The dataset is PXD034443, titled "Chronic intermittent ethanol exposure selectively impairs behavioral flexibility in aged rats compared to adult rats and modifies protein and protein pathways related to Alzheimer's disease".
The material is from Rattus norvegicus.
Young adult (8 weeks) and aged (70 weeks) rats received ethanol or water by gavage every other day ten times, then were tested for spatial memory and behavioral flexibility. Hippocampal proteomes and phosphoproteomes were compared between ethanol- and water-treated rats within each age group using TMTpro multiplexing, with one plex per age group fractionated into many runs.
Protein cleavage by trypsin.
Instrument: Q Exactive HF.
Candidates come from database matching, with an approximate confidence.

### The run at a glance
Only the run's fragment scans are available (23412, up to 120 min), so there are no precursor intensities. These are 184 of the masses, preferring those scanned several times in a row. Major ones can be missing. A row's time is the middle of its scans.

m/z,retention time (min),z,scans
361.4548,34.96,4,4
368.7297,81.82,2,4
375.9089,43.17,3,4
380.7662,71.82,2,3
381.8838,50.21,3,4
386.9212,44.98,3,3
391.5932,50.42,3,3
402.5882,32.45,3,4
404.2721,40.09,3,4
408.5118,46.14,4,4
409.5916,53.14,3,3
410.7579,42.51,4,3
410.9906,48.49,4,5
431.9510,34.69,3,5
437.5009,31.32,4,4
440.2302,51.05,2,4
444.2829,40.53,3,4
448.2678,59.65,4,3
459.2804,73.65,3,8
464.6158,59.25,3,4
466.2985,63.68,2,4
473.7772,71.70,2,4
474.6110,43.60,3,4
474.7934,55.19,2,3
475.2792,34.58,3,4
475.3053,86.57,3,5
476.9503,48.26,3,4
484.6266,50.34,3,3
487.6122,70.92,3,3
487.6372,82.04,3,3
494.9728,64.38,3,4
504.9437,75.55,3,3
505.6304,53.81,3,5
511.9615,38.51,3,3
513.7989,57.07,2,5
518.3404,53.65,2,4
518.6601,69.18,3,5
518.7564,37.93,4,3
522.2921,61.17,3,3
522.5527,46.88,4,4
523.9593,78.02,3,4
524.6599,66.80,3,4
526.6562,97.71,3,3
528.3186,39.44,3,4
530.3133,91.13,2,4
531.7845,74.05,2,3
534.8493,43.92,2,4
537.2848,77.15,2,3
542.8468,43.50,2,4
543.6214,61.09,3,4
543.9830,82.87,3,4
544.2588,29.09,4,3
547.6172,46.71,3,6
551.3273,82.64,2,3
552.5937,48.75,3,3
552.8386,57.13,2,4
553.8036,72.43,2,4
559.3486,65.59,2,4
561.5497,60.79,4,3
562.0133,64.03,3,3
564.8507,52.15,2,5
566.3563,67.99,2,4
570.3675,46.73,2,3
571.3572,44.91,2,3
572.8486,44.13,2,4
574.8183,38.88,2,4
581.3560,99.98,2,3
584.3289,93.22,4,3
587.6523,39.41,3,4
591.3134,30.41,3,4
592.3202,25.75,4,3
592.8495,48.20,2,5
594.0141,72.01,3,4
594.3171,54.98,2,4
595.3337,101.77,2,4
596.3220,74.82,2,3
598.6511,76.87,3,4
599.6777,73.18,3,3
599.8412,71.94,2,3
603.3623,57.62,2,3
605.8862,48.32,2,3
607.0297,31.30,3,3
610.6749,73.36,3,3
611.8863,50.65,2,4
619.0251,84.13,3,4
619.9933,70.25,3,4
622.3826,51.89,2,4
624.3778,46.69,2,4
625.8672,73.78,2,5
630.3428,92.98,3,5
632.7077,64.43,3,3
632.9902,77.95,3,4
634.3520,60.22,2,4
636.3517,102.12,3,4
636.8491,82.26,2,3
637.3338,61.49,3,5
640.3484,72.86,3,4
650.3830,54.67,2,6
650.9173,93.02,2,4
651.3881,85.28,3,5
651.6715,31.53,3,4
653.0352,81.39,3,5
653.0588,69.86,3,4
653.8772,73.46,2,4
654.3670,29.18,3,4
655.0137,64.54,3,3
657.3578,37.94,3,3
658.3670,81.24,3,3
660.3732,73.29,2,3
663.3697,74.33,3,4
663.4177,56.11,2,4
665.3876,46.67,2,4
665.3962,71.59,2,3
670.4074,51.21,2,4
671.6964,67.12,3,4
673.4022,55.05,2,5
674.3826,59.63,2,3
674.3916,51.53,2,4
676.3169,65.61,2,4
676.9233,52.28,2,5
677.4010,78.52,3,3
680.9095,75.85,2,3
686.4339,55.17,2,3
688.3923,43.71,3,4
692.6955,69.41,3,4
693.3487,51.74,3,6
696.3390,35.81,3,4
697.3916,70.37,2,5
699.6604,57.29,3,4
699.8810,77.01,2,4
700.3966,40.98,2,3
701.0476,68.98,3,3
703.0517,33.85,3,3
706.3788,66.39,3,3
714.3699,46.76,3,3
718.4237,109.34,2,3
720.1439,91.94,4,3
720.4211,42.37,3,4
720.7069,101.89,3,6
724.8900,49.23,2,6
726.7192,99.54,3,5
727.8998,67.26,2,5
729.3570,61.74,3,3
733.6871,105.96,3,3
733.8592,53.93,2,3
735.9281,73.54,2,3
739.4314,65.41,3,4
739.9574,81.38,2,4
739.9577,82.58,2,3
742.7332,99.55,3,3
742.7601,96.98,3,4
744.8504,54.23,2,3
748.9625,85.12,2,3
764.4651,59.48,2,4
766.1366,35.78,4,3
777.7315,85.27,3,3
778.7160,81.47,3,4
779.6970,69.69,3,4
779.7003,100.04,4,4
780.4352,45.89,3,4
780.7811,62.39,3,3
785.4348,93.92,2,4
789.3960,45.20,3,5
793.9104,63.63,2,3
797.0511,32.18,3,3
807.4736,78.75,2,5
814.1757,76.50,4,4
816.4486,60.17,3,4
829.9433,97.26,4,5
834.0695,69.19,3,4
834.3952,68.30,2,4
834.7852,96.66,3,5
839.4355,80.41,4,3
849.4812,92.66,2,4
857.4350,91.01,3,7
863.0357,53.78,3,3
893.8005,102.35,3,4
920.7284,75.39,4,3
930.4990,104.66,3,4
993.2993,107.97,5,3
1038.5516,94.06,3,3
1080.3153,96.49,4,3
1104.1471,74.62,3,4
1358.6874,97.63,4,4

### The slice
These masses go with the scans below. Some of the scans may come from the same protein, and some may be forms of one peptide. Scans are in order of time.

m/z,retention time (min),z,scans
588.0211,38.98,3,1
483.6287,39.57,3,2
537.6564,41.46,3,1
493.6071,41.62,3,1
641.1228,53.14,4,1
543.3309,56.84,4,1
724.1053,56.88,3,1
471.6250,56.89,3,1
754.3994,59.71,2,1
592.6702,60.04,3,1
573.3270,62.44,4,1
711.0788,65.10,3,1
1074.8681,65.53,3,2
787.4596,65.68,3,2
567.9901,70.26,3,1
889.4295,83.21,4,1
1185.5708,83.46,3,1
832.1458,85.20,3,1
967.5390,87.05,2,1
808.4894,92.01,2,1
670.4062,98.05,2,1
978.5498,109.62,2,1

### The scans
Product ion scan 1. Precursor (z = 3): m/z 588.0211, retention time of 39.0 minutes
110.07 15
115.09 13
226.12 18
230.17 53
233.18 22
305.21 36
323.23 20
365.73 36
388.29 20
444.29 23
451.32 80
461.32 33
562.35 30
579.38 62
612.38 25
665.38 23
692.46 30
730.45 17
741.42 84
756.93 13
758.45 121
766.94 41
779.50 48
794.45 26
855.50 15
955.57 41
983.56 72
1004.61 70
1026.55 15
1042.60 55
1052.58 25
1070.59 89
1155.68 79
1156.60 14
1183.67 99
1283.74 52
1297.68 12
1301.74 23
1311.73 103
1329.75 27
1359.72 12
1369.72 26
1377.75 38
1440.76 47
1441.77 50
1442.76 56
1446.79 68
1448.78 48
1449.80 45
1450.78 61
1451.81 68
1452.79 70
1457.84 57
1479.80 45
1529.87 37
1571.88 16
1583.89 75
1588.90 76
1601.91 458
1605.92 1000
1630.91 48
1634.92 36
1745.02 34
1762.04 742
Suggested sequence: [TMTpro]-RPAEPQSLQK[TMTpro] (99%)
Fragment matches: 305.21 is cleaved tag, 451.32 is y1+, 461.32 is b1+, 562.35 is y2-NH3+, 579.38 is y2+, 612.38 is b3-NH3+, 692.46 is y3+, 730.45 is a4+, 741.42 is b4-NH3+, 758.45 is b4+, 779.50 is y4+, 855.50 is b5+, 955.57 is a6+, 983.56 is b6+, 1004.61 is y6+, 1042.60 is a7+, 1052.58 is b7-H2O+, 1070.59 is b7+, 1155.68 is a8+, 1183.67 is b8+, 1283.74 is y9-H2O+, 1301.74 is y9+, 1311.73 is b9+, 1762.04 is prec+

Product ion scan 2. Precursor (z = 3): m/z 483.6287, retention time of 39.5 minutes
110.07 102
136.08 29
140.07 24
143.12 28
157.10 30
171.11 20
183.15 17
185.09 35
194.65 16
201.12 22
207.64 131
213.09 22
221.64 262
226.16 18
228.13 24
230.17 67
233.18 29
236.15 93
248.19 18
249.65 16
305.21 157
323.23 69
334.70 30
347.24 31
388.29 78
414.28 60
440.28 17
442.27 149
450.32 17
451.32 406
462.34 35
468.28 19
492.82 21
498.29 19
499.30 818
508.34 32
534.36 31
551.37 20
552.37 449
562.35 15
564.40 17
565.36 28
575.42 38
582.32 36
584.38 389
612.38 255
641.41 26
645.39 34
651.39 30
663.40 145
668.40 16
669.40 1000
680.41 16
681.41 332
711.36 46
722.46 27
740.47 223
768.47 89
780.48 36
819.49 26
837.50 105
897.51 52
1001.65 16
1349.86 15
Suggested sequence: [TMTpro]-HGLGVETK[TMTpro] (99%)
Fragment matches: 110.07 is immonium H, 143.12 is GL-CO internal, 157.10 is GV internal, 171.11 is GL internal, 221.64 is b1++, 226.16 is y1++, 228.13 is GLG internal, 305.21 is cleaved tag, 414.28 is a1+, 442.27 is b1+, 451.32 is y1+, 499.30 is b2+, 534.36 is y2-H2O+, 552.37 is y2+, 584.38 is a3+, 612.38 is b3+, 641.41 is a4+, 651.39 is b4-H2O+, 663.40 is y3-H2O+, 669.40 is b4+, 681.41 is y3+, 740.47 is a5+, 768.47 is b5+, 780.48 is y4+, 819.49 is y5-H2O+, 837.50 is y5+, 897.51 is b6+

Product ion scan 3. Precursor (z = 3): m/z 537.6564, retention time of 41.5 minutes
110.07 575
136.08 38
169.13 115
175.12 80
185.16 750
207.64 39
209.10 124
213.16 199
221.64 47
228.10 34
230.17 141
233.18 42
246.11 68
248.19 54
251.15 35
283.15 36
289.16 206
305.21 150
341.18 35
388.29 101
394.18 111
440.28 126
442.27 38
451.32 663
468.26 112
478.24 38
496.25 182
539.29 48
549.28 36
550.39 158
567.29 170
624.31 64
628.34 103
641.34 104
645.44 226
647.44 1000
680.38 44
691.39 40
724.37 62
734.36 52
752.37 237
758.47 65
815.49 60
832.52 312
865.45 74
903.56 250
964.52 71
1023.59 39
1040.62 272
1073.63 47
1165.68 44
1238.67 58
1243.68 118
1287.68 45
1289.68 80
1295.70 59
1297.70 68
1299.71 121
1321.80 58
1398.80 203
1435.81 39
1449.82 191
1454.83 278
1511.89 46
Suggested sequence: VLSGTIHAGQPVK[TMTpro] (99%)
Fragment matches: 110.07 is immonium H, 185.16 is a2+, 209.10 is HA internal, 213.16 is b2+, 228.10 is SGT-H2O internal, 246.11 is SGT internal, 251.15 is IH internal, 305.21 is cleaved tag, 394.18 is HAGQ internal, 451.32 is y1+, 550.39 is y2+, 647.44 is y3+, 691.39 is y11-NH3++, 758.47 is y4-NH3+, 815.49 is y5-NH3+, 832.52 is y5+, 903.56 is y6+, 964.52 is b10+, 1023.59 is y7-NH3+, 1040.62 is y7+, 1398.80 is y11+, 1511.89 is y12+

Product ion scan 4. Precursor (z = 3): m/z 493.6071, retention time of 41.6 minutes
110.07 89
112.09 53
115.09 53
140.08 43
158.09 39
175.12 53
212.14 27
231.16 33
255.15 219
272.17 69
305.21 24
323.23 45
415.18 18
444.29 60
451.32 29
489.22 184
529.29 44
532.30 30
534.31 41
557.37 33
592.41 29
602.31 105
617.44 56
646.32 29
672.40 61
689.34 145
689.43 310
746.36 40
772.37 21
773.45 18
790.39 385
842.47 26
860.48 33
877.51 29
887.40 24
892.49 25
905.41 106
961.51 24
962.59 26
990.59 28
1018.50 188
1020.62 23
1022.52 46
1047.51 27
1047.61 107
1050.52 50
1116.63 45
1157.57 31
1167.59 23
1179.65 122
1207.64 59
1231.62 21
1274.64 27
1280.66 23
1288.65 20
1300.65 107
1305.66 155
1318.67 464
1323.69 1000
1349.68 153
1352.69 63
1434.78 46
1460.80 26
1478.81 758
Suggested sequence: [TMTpro]-RLDTSLGC[Carbamidomethyl]PR (99%)
Fragment matches: 112.09 is immonium R-NH3, 158.09 is y1-NH3+, 175.12 is y1+, 231.16 is b1++, 255.15 is y2-NH3+, 272.17 is y2+, 305.21 is cleaved tag, 415.18 is y3-NH3+, 489.22 is y4+, 557.37 is b2-NH3+, 602.31 is y5+, 672.40 is b3-NH3+, 689.34 is y6+, 689.43 is b3+, 772.37 is y7-H2O+, 773.45 is b4-NH3+, 790.39 is y7+, 860.48 is b5-NH3+, 877.51 is b5+, 887.40 is y8-H2O+, 905.41 is y8+, 962.59 is a6+, 990.59 is b6+, 1018.50 is y9+, 1047.61 is b7+, 1179.65 is a8+, 1207.64 is b8+, 1478.81 is prec+

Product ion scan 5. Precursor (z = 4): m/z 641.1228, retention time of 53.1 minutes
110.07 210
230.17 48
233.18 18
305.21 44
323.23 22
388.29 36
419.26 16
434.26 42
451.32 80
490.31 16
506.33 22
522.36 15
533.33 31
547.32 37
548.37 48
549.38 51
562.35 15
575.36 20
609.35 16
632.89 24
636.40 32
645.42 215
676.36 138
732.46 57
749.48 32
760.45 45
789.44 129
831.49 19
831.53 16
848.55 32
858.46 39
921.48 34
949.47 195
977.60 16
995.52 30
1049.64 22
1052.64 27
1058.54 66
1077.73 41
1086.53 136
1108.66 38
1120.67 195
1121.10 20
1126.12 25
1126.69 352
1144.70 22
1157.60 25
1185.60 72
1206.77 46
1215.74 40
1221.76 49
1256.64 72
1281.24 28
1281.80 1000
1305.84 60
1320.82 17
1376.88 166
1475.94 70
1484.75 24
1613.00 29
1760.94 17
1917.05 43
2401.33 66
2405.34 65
Suggested sequence: [TMTpro]-NQELC[Carbamidomethyl]HVAVEK[TMTpro]PPK[TMTpro] (99%)
Fragment matches: 110.07 is immonium H, 305.21 is cleaved tag, 419.26 is b1+, 451.32 is y1+, 547.32 is b2+, 548.37 is y2+, 645.42 is y3+, 676.36 is b3+, 732.46 is AVEK[TMTpro] internal, 789.44 is b4+, 921.48 is a5+, 949.47 is b5+, 1058.54 is a6+, 1077.73 is y4+, 1086.53 is b6+, 1157.60 is a7+, 1185.60 is b7+, 1206.77 is y5+, 1256.64 is b8+, 1281.24 is prec++, 1305.84 is y6+, 1376.88 is y7+, 1475.94 is y8+, 1484.75 is b10+, 1613.00 is y9+, 1917.05 is b11+

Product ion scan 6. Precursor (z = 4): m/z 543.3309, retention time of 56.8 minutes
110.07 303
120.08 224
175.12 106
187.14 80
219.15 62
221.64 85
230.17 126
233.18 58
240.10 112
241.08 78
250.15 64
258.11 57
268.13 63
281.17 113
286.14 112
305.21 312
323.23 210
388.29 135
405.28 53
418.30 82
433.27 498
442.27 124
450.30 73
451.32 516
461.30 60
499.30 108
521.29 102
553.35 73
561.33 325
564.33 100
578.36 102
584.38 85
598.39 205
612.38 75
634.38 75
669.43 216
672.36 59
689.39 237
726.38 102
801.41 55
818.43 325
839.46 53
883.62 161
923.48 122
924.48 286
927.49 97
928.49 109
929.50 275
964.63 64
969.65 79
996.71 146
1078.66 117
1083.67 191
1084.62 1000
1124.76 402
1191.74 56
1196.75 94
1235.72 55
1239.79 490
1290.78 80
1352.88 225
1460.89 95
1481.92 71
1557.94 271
Suggested sequence: [TMTpro]-QQQELDGALK[TMTpro]K[TMTpro] (99%)
Fragment matches: 286.14 is LDG internal, 305.21 is cleaved tag, 405.28 is a1+, 433.27 is b1+, 451.32 is y1+, 561.33 is b2+, 672.36 is b3-NH3+, 689.39 is b3+, 801.41 is b4-NH3+, 818.43 is b4+, 883.62 is y2+, 996.71 is y3+, 1124.76 is y5+, 1239.79 is y6+, 1352.88 is y7+, 1481.92 is y8+

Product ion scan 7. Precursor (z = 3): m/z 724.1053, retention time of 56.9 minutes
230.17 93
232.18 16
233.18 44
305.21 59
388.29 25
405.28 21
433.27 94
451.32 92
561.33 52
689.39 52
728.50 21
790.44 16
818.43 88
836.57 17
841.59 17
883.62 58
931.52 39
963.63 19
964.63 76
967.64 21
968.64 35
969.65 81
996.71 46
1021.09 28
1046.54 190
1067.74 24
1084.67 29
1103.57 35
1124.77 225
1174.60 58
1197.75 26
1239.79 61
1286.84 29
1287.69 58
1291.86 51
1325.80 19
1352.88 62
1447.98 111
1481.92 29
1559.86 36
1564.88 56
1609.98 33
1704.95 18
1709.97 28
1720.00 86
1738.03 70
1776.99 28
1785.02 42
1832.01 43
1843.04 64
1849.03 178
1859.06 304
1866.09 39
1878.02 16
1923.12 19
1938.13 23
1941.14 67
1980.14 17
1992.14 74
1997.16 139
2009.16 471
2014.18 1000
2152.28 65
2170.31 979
The same neutral mass as scan 6, in a different charge state and at about the same time. Recurring here: scan 6's b4+, y1+, y2+, y3+, y5+, y6+, y7+ and y8+.
Suggested sequence: [TMTpro]-QQQELDGALK[TMTpro]K[TMTpro] (99%)
Fragment matches: 305.21 is cleaved tag, 405.28 is a1+, 433.27 is b1+, 451.32 is y1+, 561.33 is b2+, 689.39 is b3+, 790.44 is a4+, 818.43 is b4+, 883.62 is y2+, 931.52 is b5+, 996.71 is y3+, 1046.54 is b6+, 1067.74 is y4+, 1103.57 is b7+, 1124.77 is y5+, 1174.60 is b8+, 1239.79 is y6+, 1287.69 is b9+, 1352.88 is y7+, 1481.92 is y8+, 1609.98 is y9+, 1720.00 is b10+, 1738.03 is y10+, 2170.31 is prec+

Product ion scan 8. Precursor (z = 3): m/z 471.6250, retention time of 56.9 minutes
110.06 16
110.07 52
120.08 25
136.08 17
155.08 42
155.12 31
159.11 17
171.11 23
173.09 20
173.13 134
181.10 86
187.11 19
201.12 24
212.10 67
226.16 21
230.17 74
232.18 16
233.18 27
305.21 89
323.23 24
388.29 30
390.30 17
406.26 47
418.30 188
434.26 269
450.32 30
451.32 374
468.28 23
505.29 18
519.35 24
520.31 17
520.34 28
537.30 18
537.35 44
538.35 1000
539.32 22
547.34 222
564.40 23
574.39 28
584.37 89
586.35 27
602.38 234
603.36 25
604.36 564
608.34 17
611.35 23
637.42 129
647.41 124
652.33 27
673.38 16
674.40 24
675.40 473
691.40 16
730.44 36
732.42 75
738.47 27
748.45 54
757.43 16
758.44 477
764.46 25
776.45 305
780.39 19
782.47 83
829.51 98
Suggested sequence: [TMTpro]-ELGATVSK[TMTpro] (99%)
Fragment matches: 155.08 is AT-H2O internal, 159.11 is VS-CO internal, 171.11 is LG internal, 173.09 is AT internal, 173.13 is TV-CO internal, 187.11 is VS internal, 201.12 is TV internal, 305.21 is cleaved tag, 406.26 is a1+, 434.26 is b1+, 451.32 is y1+, 519.35 is a2+, 520.34 is y2-H2O+, 538.35 is y2+, 547.34 is b2+, 586.35 is b3-H2O+, 604.36 is b3+, 637.42 is y3+, 647.41 is a4+, 675.40 is b4+, 738.47 is y4+, 748.45 is a5+, 758.44 is b5-H2O+, 776.45 is b5+

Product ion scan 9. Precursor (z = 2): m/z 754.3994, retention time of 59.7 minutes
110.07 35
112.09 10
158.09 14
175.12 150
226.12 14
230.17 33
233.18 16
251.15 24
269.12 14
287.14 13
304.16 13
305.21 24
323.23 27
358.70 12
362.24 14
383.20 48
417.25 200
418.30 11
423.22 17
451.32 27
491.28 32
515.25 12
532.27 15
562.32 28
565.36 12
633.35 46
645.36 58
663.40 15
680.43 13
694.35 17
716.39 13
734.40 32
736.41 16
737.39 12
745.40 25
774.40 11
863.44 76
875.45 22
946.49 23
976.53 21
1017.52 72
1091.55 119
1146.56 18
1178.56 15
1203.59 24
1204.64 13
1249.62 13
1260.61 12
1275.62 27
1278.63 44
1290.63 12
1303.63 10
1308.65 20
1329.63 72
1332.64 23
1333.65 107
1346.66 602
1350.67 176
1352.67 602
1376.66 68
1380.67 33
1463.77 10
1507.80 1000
Suggested sequence: [TMTpro]-GEAATELDLER (99%)
Fragment matches: 112.09 is immonium R-NH3, 158.09 is y1-NH3+, 175.12 is y1+, 287.14 is y2-NH3+, 304.16 is y2+, 305.21 is cleaved tag, 362.24 is b1+, 417.25 is y3+, 491.28 is b2+, 515.25 is y4-NH3+, 532.27 is y4+, 562.32 is b3+, 633.35 is b4+, 645.36 is y5+, 716.39 is b5-H2O+, 734.40 is b5+, 745.40 is prec-H2O++, 774.40 is y6+, 863.44 is b6+, 875.45 is y7+, 946.49 is y8+, 976.53 is b7+, 1017.52 is y9+, 1091.55 is b8+, 1146.56 is y10+, 1204.64 is b9+, 1507.80 is prec+

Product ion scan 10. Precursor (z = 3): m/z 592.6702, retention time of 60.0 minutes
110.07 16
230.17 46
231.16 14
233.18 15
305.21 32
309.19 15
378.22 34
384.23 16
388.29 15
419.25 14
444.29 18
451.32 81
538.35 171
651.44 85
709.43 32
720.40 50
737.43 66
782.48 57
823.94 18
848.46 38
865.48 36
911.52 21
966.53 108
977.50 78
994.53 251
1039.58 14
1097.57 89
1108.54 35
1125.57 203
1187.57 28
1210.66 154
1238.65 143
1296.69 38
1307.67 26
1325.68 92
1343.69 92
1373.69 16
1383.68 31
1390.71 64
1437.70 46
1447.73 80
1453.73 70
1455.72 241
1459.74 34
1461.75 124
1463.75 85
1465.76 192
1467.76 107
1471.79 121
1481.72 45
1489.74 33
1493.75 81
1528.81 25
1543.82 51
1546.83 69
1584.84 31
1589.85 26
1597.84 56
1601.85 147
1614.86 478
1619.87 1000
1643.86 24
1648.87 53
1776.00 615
Suggested sequence: [TMTpro]-RFEQEMLSK[TMTpro] (99%)
Fragment matches: 231.16 is b1++, 305.21 is cleaved tag, 451.32 is y1+, 538.35 is y2+, 651.44 is y3+, 709.43 is a3+, 720.40 is b3-NH3+, 737.43 is b3+, 782.48 is y4+, 848.46 is b4-NH3+, 865.48 is b4+, 911.52 is y5+, 966.53 is a5+, 977.50 is b5-NH3+, 994.53 is b5+, 1039.58 is y6+, 1097.57 is a6+, 1108.54 is b6-NH3+, 1125.57 is b6+, 1210.66 is a7+, 1238.65 is b7+, 1307.67 is b8-H2O+, 1325.68 is b8+, 1776.00 is prec+

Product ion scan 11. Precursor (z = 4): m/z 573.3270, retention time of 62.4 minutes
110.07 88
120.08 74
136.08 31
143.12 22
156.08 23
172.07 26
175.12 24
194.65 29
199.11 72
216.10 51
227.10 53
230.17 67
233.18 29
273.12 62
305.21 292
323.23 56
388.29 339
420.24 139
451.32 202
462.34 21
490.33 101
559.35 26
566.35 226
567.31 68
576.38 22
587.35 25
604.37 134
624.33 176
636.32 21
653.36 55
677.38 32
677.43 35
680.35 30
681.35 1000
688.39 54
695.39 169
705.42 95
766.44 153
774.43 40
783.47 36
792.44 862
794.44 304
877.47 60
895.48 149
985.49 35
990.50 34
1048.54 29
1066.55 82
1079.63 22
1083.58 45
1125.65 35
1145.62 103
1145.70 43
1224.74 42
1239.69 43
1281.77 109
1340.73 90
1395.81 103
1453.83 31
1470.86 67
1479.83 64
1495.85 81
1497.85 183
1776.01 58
Suggested sequence: [TMTpro]-DFGGITNGK[TMTpro]PEDK[TMTpro] (99%)
Fragment matches: 120.08 is immonium F, 172.07 is NG internal, 199.11 is PE-CO internal, 216.10 is TN internal, 227.10 is PE internal, 273.12 is TNG internal, 305.21 is cleaved tag, 420.24 is b1+, 451.32 is y1+, 462.34 is GK[TMTpro]-CO internal, 490.33 is GK[TMTpro] internal, 566.35 is y2+, 567.31 is b2+, 604.37 is NGK[TMTpro] internal, 624.33 is b3+, 653.36 is a4+, 677.38 is y3-H2O+, 681.35 is b4+, 695.39 is y3+, 705.42 is TNGK[TMTpro] internal, 766.44 is a5+, 774.43 is y4-H2O+, 792.44 is y4+, 794.44 is b5+, 877.47 is b6-H2O+, 895.48 is b6+, 1048.54 is b8-H2O+, 1066.55 is b8+, 1224.74 is y5+, 1281.77 is y6+, 1395.81 is y7+, 1479.83 is y8-NH3+

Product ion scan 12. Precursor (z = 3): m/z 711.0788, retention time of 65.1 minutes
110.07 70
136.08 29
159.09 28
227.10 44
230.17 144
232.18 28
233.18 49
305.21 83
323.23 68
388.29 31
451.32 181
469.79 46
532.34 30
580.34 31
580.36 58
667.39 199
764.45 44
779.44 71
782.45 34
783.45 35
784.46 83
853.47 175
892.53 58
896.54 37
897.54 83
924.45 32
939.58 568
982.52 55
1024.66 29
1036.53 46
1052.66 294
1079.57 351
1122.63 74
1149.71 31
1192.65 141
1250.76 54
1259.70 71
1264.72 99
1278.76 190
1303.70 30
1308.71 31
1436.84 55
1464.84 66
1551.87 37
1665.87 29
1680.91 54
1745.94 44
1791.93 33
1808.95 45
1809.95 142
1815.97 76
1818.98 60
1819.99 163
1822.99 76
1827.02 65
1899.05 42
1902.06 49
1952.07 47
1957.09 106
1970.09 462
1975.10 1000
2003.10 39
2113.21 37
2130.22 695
Suggested sequence: [TMTpro]-SK[TMTpro]DLPEWSEK[TMTpro] (99%)
Fragment matches: 159.09 is immonium W, 305.21 is cleaved tag, 451.32 is y1+, 580.36 is y2+, 667.39 is y3+, 853.47 is y4+, 939.58 is b3+, 982.52 is y5+, 1024.66 is a4+, 1052.66 is b4+, 1079.57 is y6+, 1149.71 is b5+, 1192.65 is y7+, 1250.76 is a6+, 1278.76 is b6+, 1436.84 is a7+, 1464.84 is b7+, 1551.87 is b8+, 1680.91 is b9+

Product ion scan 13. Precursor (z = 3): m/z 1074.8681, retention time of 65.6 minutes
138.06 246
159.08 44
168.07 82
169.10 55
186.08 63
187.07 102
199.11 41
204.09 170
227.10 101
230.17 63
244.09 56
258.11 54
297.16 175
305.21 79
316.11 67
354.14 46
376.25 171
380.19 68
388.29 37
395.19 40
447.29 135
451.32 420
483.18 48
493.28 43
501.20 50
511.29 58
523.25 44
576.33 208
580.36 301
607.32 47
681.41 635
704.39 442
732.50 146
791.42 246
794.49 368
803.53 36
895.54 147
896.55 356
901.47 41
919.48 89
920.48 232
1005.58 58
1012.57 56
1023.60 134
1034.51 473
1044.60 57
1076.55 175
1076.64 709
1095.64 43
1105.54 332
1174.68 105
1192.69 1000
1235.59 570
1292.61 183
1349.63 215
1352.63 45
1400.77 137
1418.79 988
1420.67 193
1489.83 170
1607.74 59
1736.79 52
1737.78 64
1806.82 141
Suggested sequence: [TMTpro]-AAEQSQDAEGGAGEEAPEPAQTLTEK[TMTpro] (99%)
Fragment matches: 159.08 is DA-CO internal, 169.10 is AP internal, 187.07 is DA internal, 199.11 is PE-CO internal, 227.10 is PE internal, 244.09 is QD internal, 258.11 is EQ internal, 297.16 is PAQ internal, 305.21 is cleaved tag, 316.11 is DAE internal, 376.25 is b1+, 395.19 is APEP internal, 447.29 is b2+, 451.32 is y1+, 511.29 is PAQTL internal, 523.25 is PEPAQ internal, 576.33 is b3+, 580.36 is y2+, 681.41 is y3+, 704.39 is b4+, 791.42 is b5+, 794.49 is y4+, 895.54 is y5+, 901.47 is b6-H2O+, 919.48 is b6+, 1023.60 is y6+, 1034.51 is b7+, 1105.54 is b8+

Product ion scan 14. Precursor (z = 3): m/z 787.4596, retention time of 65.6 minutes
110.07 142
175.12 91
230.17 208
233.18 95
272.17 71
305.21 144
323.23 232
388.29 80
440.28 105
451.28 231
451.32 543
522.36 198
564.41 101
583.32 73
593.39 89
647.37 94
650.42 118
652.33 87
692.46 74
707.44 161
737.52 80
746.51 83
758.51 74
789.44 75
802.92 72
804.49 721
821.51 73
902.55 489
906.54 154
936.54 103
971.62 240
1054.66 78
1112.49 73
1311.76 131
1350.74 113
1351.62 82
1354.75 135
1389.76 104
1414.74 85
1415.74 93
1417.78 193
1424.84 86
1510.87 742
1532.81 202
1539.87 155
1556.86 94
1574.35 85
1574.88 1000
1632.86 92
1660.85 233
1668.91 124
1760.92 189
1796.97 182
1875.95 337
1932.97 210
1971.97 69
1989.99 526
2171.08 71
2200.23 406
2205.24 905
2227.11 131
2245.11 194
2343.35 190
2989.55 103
Suggested sequence: [TMTpro]-K[TMTpro]YAPENLDEQIK[TMTpro] (99%)
Fragment matches: 305.21 is cleaved tag, 451.32 is y1+, 564.41 is y2+, 692.46 is y3+, 737.52 is b1+, 821.51 is y4+, 936.54 is y5+, 971.62 is b3+, 1311.76 is b6+, 1389.76 is y9+, 1424.84 is b7+, 1539.87 is b8+, 1668.91 is b9+, 1796.97 is b10+

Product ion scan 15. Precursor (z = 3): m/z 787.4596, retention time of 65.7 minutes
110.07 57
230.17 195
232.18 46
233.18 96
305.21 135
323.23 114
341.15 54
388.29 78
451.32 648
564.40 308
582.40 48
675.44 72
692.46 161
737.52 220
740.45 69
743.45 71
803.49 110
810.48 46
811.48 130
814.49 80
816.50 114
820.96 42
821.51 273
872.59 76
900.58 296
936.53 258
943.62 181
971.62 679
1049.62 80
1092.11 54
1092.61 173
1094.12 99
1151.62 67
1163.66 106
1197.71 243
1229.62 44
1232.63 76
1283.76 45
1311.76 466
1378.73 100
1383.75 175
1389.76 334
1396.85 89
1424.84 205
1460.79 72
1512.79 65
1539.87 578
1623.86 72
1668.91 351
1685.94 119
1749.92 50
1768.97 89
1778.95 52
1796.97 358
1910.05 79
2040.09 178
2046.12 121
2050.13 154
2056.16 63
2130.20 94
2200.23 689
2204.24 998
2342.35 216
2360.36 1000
Same precursor as scan 14 and at about the same time. Recurring here: that scan's b9+, b10+, y1+, y2+, y3+, y4+, y5+ and y9+.
Suggested sequence: [TMTpro]-K[TMTpro]YAPENLDEQIK[TMTpro] (99%)
Fragment matches: 305.21 is cleaved tag, 341.15 is PEN internal, 451.32 is y1+, 564.40 is y2+, 675.44 is y3-NH3+, 692.46 is y3+, 737.52 is b1+, 803.49 is y4-H2O+, 821.51 is y4+, 872.59 is a2+, 900.58 is b2+, 936.53 is y5+, 943.62 is a3+, 971.62 is b3+, 1049.62 is y6+, 1163.66 is y7+, 1197.71 is b5+, 1283.76 is a6+, 1311.76 is b6+, 1389.76 is y9+, 1396.85 is a7+, 1424.84 is b7+, 1460.79 is y10+, 1539.87 is b8+, 1623.86 is y11+, 1668.91 is b9+, 1768.97 is a10+, 1778.95 is b10-H2O+, 1796.97 is b10+, 1910.05 is b11+, 2360.36 is prec+

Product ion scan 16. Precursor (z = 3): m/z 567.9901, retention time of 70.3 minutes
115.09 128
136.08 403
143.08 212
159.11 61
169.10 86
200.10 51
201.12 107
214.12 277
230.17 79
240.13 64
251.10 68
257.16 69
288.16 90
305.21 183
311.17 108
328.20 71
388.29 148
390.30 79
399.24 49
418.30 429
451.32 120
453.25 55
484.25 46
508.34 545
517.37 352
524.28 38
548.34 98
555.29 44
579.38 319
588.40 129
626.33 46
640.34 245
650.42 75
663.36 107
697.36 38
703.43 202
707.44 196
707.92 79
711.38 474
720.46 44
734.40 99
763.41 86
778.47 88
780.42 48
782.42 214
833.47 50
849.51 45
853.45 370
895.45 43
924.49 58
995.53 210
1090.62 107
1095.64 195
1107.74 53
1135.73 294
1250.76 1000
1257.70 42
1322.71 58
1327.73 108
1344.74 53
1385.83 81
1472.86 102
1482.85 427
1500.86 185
Suggested sequence: AAAAAAAAAAAAAAGAAGK[TMTpro] (99%)
Fragment matches: 115.09 is a2+, 143.08 is b2+, 200.10 is AAG internal, 214.12 is b3+, 305.21 is cleaved tag, 451.32 is y1+, 508.34 is y2+, 579.38 is y3+, 640.34 is b9+, 650.42 is y4+, 707.44 is y5+, 711.38 is b10+, 778.47 is y6+, 782.42 is b11+, 849.51 is y7+, 853.45 is b12+, 924.49 is b13+, 995.53 is b14+

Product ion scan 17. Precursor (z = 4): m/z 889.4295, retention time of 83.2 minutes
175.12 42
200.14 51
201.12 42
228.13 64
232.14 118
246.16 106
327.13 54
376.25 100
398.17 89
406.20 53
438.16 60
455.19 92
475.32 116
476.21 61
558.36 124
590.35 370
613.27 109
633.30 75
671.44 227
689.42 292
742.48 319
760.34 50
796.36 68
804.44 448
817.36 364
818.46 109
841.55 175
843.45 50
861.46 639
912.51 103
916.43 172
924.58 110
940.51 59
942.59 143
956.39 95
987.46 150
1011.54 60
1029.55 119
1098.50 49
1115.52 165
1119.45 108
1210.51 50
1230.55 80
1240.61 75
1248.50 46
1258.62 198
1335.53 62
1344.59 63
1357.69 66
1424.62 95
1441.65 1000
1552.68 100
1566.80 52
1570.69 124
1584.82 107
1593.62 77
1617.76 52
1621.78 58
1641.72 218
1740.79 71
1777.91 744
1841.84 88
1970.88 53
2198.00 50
Suggested sequence: [TMTpro]-AVDVDGPANDVNLETVAEPNDQAVGFHEN[Deamidated]GR (95%)
Fragment matches: 175.12 is y1+, 200.14 is NL-CO internal, 201.12 is TV internal, 228.13 is NL internal, 232.14 is y2+, 327.13 is PND internal, 376.25 is b1+, 398.17 is PAND internal, 455.19 is PNDQ internal, 475.32 is b2+, 476.21 is y4+, 590.35 is b3+, 613.27 is y5+, 689.42 is b4+, 760.34 is y6+, 804.44 is b5+, 817.36 is y7+, 843.45 is b6-H2O+, 861.46 is b6+, 916.43 is y8+, 940.51 is b7-H2O+, 987.46 is y9+, 1011.54 is b8-H2O+, 1029.55 is b8+, 1098.50 is y10-NH3+, 1115.52 is y10+, 1230.55 is y11+, 1240.61 is b10-H2O+, 1258.62 is b10+, 1344.59 is y12+, 1357.69 is b11+, 1424.62 is y13-NH3+, 1441.65 is y13+, 1552.68 is y14-H2O+, 1566.80 is b13-H2O+, 1570.69 is y14+, 1584.82 is b13+, 1641.72 is y15+, 1740.79 is y16+, 1841.84 is y17+, 1970.88 is y18+, 2198.00 is y20+

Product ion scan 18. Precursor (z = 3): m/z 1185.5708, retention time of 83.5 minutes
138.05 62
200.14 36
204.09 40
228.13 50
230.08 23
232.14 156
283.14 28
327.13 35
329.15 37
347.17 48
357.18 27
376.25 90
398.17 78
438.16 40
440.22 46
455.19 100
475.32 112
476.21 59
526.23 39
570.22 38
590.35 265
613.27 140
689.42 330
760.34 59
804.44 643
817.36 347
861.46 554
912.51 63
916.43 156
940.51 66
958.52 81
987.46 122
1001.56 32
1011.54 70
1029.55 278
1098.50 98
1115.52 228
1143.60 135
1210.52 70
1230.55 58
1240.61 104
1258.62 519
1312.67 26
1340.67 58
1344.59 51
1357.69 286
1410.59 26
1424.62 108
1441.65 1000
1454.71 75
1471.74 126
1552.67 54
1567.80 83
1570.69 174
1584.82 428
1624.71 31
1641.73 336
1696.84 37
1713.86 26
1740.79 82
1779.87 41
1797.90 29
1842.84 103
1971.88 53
The same neutral mass as scan 17, in a different charge state and at about the same time. Shared peaks include that scan's y9+, y10+, y11+, y12+, y13+, y14+, y15+ and y16+.
Suggested sequence: [TMTpro]-AVDVDGPANDVNLETVAEPNDQAVGFHEN[Deamidated]GR (99%)
Fragment matches: 200.14 is NL-CO internal, 228.13 is NL internal, 230.08 is ND internal, 232.14 is y2+, 283.14 is PAN internal, 327.13 is PND internal, 329.15 is NDV internal, 347.17 is y3+, 357.18 is NLE internal, 376.25 is b1+, 398.17 is PAND internal, 455.19 is PNDQ internal, 475.32 is b2+, 476.21 is y4+, 526.23 is PNDQA internal, 590.35 is b3+, 613.27 is y5+, 689.42 is b4+, 760.34 is y6+, 804.44 is b5+, 817.36 is y7+, 861.46 is b6+, 916.43 is y8+, 940.51 is b7-H2O+, 958.52 is b7+, 987.46 is y9+, 1001.56 is a8+, 1011.54 is b8-H2O+, 1029.55 is b8+, 1098.50 is y10-NH3+, 1115.52 is y10+, 1143.60 is b9+, 1230.55 is y11+, 1240.61 is b10-H2O+, 1258.62 is b10+, 1340.67 is b11-NH3+, 1344.59 is y12+, 1357.69 is b11+, 1424.62 is y13-NH3+, 1441.65 is y13+, 1454.71 is b12-NH3+, 1471.74 is b12+, 1552.67 is y14-H2O+, 1567.80 is b13-NH3+, 1570.69 is y14+, 1584.82 is b13+, 1624.71 is y15-NH3+, 1641.73 is y15+, 1696.84 is b14-NH3+, 1713.86 is b14+, 1740.79 is y16+, 1797.90 is b15-NH3+

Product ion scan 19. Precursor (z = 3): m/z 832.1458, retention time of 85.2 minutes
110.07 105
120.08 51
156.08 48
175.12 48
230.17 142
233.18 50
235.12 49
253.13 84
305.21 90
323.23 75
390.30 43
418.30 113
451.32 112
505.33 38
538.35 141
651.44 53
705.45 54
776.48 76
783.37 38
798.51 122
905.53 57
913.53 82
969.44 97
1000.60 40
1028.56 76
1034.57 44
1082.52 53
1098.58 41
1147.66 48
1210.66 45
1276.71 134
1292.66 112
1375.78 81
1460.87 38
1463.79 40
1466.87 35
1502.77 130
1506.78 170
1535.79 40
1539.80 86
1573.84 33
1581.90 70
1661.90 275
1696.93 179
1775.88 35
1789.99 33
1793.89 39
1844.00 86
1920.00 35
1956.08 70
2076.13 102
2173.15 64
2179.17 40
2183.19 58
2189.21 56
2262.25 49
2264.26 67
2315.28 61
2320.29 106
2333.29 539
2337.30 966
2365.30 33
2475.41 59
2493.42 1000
Suggested sequence: [TMTpro]-ISSLAEEK[TMTpro]DDFISK[TMTpro] (99%)
Fragment matches: 120.08 is immonium F, 305.21 is cleaved tag, 390.30 is a1+, 418.30 is b1+, 451.32 is y1+, 505.33 is b2+, 538.35 is y2+, 651.44 is y3+, 705.45 is b4+, 776.48 is b5+, 798.51 is y4+, 905.53 is b6+, 913.53 is y5+, 1028.56 is y6+, 1034.57 is b7+, 1460.87 is y7+, 1466.87 is b8+, 1581.90 is b9+, 1696.93 is b10+, 1789.99 is y10+, 1844.00 is b11+

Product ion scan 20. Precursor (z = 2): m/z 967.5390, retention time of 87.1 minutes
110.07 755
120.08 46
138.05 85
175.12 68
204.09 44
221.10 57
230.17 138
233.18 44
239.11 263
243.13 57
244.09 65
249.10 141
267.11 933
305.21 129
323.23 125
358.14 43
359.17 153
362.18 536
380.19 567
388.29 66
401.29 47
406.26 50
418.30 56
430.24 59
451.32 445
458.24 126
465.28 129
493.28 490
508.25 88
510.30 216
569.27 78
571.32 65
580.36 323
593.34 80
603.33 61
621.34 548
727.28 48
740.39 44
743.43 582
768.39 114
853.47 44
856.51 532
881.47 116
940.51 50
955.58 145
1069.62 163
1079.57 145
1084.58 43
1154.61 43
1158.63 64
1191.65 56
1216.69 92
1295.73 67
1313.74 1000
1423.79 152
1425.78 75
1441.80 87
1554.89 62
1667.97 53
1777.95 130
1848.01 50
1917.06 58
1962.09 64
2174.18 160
Suggested sequence: HELLQPFNVLYEK[TMTpro] (99%)
Fragment matches: 110.07 is immonium H, 120.08 is immonium F, 239.11 is a2+, 243.13 is EL internal, 249.10 is b2-H2O+, 267.11 is b2+, 305.21 is cleaved tag, 359.17 is PFN internal, 362.18 is b3-H2O+, 380.19 is b3+, 451.32 is y1+, 458.24 is PFNV internal, 465.28 is a4+, 493.28 is b4+, 571.32 is PFNVL internal, 580.36 is y2+, 593.34 is a5+, 603.33 is b5-H2O+, 621.34 is b5+, 743.43 is y3+, 856.51 is y4+, 955.58 is y5+, 1069.62 is y6+, 1191.65 is b10+, 1216.69 is y7+, 1295.73 is y8-H2O+, 1313.74 is y8+, 1423.79 is y9-H2O+, 1441.80 is y9+, 1554.89 is y10+, 1667.97 is y11+

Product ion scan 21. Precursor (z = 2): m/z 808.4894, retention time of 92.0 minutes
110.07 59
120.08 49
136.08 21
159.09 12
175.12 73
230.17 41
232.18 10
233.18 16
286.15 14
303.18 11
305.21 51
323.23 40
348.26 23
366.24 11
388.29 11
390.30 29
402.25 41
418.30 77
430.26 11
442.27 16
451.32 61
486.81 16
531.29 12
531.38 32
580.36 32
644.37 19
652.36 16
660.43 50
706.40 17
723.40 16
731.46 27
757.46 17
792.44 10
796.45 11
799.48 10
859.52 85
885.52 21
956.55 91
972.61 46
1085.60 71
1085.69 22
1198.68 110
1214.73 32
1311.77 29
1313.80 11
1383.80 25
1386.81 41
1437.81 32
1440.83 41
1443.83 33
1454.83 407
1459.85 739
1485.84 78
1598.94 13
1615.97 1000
Suggested sequence: [TMTpro]-LLEAQILEVQR (99%)
Fragment matches: 175.12 is y1+, 286.15 is y2-NH3+, 303.18 is y2+, 305.21 is cleaved tag, 390.30 is a1+, 402.25 is y3+, 418.30 is b1+, 531.29 is y4+, 531.38 is b2+, 644.37 is y5+, 660.43 is b3+, 731.46 is b4+, 757.46 is y6+, 799.48 is prec-H2O++, 859.52 is b5+, 885.52 is y7+, 956.55 is y8+, 972.61 is b6+, 1085.60 is y9+, 1085.69 is b7+, 1198.68 is y10+, 1214.73 is b8+, 1313.80 is b9+, 1615.97 is prec+

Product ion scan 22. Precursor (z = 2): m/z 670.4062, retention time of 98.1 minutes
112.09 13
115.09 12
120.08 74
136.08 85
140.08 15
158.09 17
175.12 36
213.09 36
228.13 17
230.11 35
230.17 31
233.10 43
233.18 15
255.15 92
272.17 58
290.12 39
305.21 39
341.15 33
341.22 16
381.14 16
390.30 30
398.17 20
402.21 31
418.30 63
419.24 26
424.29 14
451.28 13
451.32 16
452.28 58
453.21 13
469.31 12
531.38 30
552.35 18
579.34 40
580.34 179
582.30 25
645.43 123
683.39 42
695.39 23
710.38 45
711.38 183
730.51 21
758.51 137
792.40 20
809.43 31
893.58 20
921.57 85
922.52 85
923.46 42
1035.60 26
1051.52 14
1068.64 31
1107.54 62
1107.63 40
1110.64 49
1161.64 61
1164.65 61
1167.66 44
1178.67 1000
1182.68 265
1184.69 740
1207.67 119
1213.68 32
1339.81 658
Suggested sequence: [TMTpro]-ILNLYFPR (99%)
Fragment matches: 112.09 is immonium R-NH3, 120.08 is immonium F, 136.08 is immonium Y, 158.09 is y1-NH3+, 175.12 is y1+, 255.15 is y2-NH3+, 272.17 is y2+, 305.21 is cleaved tag, 341.22 is LNL internal, 390.30 is a1+, 402.21 is y3-NH3+, 418.30 is b1+, 419.24 is y3+, 531.38 is b2+, 582.30 is y4+, 645.43 is b3+, 695.39 is y5+, 730.51 is a4+, 758.51 is b4+, 792.40 is y6-NH3+, 809.43 is y6+, 893.58 is a5+, 921.57 is b5+, 922.52 is y7+, 1068.64 is b6+, 1339.81 is prec+

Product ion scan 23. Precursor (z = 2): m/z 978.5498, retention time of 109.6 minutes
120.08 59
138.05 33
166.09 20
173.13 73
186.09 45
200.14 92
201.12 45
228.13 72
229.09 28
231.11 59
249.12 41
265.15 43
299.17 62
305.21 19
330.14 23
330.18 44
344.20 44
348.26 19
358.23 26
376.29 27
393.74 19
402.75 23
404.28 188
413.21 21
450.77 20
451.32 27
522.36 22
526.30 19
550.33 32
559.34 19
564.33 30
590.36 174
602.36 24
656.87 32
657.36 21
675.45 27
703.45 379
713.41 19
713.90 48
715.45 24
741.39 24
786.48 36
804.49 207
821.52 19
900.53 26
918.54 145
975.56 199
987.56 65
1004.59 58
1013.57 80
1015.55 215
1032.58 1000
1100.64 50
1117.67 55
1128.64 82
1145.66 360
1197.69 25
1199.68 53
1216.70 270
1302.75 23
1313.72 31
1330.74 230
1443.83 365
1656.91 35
Suggested sequence: [TMTpro]-VWITNGGLANIFTVF (99%)
Fragment matches: 120.08 is immonium F, 166.09 is y1+, 173.13 is TV-CO internal, 186.09 is AN internal, 200.14 is NI-CO internal, 201.12 is TV internal, 228.13 is NI internal, 229.09 is NGG internal, 231.11 is FT-H2O internal, 249.12 is FT internal, 265.15 is y2+, 299.17 is LAN internal, 305.21 is cleaved tag, 330.14 is TNGG internal, 376.29 is a1+, 404.28 is b1+, 590.36 is b2+, 675.45 is a3+, 703.45 is b3+, 786.48 is b4-H2O+, 804.49 is b4+, 900.53 is b5-H2O+, 918.54 is b5+, 975.56 is b6+, 1004.59 is a7+, 1015.55 is b7-NH3+, 1032.58 is b7+, 1117.67 is a8+, 1128.64 is b8-NH3+, 1145.66 is b8+, 1199.68 is b9-NH3+, 1216.70 is b9+, 1302.75 is a10+, 1313.72 is b10-NH3+, 1330.74 is b10+, 1443.83 is b11+

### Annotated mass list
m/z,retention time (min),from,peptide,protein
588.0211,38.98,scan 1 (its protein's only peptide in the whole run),[TMTpro]-RPAEPQSLQK[TMTpro],Mctp1 (rests on one peptide)
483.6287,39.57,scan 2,[TMTpro]-HGLGVETK[TMTpro],Jph1
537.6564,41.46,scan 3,VLSGTIHAGQPVK[TMTpro],Eftud2
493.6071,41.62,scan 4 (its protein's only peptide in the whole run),[TMTpro]-RLDTSLGC[Carbamidomethyl]PR,Msrb2 (rests on one peptide)
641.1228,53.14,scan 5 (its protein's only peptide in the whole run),[TMTpro]-NQELC[Carbamidomethyl]HVAVEK[TMTpro]PPK[TMTpro],Plxnc1 (rests on one peptide)
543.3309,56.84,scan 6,[TMTpro]-QQQELDGALK[TMTpro]K[TMTpro],Slk
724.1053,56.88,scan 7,[TMTpro]-QQQELDGALK[TMTpro]K[TMTpro],Slk
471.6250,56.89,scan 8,[TMTpro]-ELGATVSK[TMTpro],Jph1
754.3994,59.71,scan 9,[TMTpro]-GEAATELDLER,Slk
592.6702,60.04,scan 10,[TMTpro]-RFEQEMLSK[TMTpro],Slk
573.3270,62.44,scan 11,[TMTpro]-DFGGITNGK[TMTpro]PEDK[TMTpro],Acad9
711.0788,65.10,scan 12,[TMTpro]-SK[TMTpro]DLPEWSEK[TMTpro],Spart
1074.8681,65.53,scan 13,[TMTpro]-AAEQSQDAEGGAGEEAPEPAQTLTEK[TMTpro],a variant or close relative of Slk
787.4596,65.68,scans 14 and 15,[TMTpro]-K[TMTpro]YAPENLDEQIK[TMTpro],Acad9
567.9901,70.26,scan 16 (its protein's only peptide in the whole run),AAAAAAAAAAAAAAGAAGK[TMTpro],Slc12a2 (rests on one peptide)
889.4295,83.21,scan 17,[TMTpro]-AVDVDGPANDVNLETVAEPNDQAVGFHEN[Deamidated]GR,a variant or close relative of Slk
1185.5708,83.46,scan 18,[TMTpro]-AVDVDGPANDVNLETVAEPNDQAVGFHEN[Deamidated]GR,a variant or close relative of Slk
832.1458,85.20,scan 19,[TMTpro]-ISSLAEEK[TMTpro]DDFISK[TMTpro],Gcc2
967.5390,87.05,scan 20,HELLQPFNVLYEK[TMTpro],Pa2g4
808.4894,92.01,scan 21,[TMTpro]-LLEAQILEVQR,Gcc2
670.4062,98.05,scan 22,[TMTpro]-ILNLYFPR,Mtx1
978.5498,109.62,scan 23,[TMTpro]-VWITNGGLANIFTVF,Acad9

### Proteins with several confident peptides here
- Scans 2 and 8: 2 peptides of Junctophilin (Jph1, A6JF93). These scans cover residues 70-77 and 523-530 of its 660 residues.
- Scans 6, 7, 9, 10, 13, 17 and 18: 5 peptides of STE20-like serine/threonine-protein kinase (Slk, O08815) or of its close relatives.
- Scans 11, 14, 15 and 23: 3 peptides of Complex I assembly factor ACAD9, mitochondrial (Acad9, B1WC61). These scans cover residues 216-230, 254-266 and 592-603 of its 625 residues.
- Scans 19 and 21: 2 peptides of GRIP and coiled-coil domain-containing protein 2 (Gcc2, D3ZZL9). These scans cover residues 583-596 and 1075-1085 of its 1679 residues.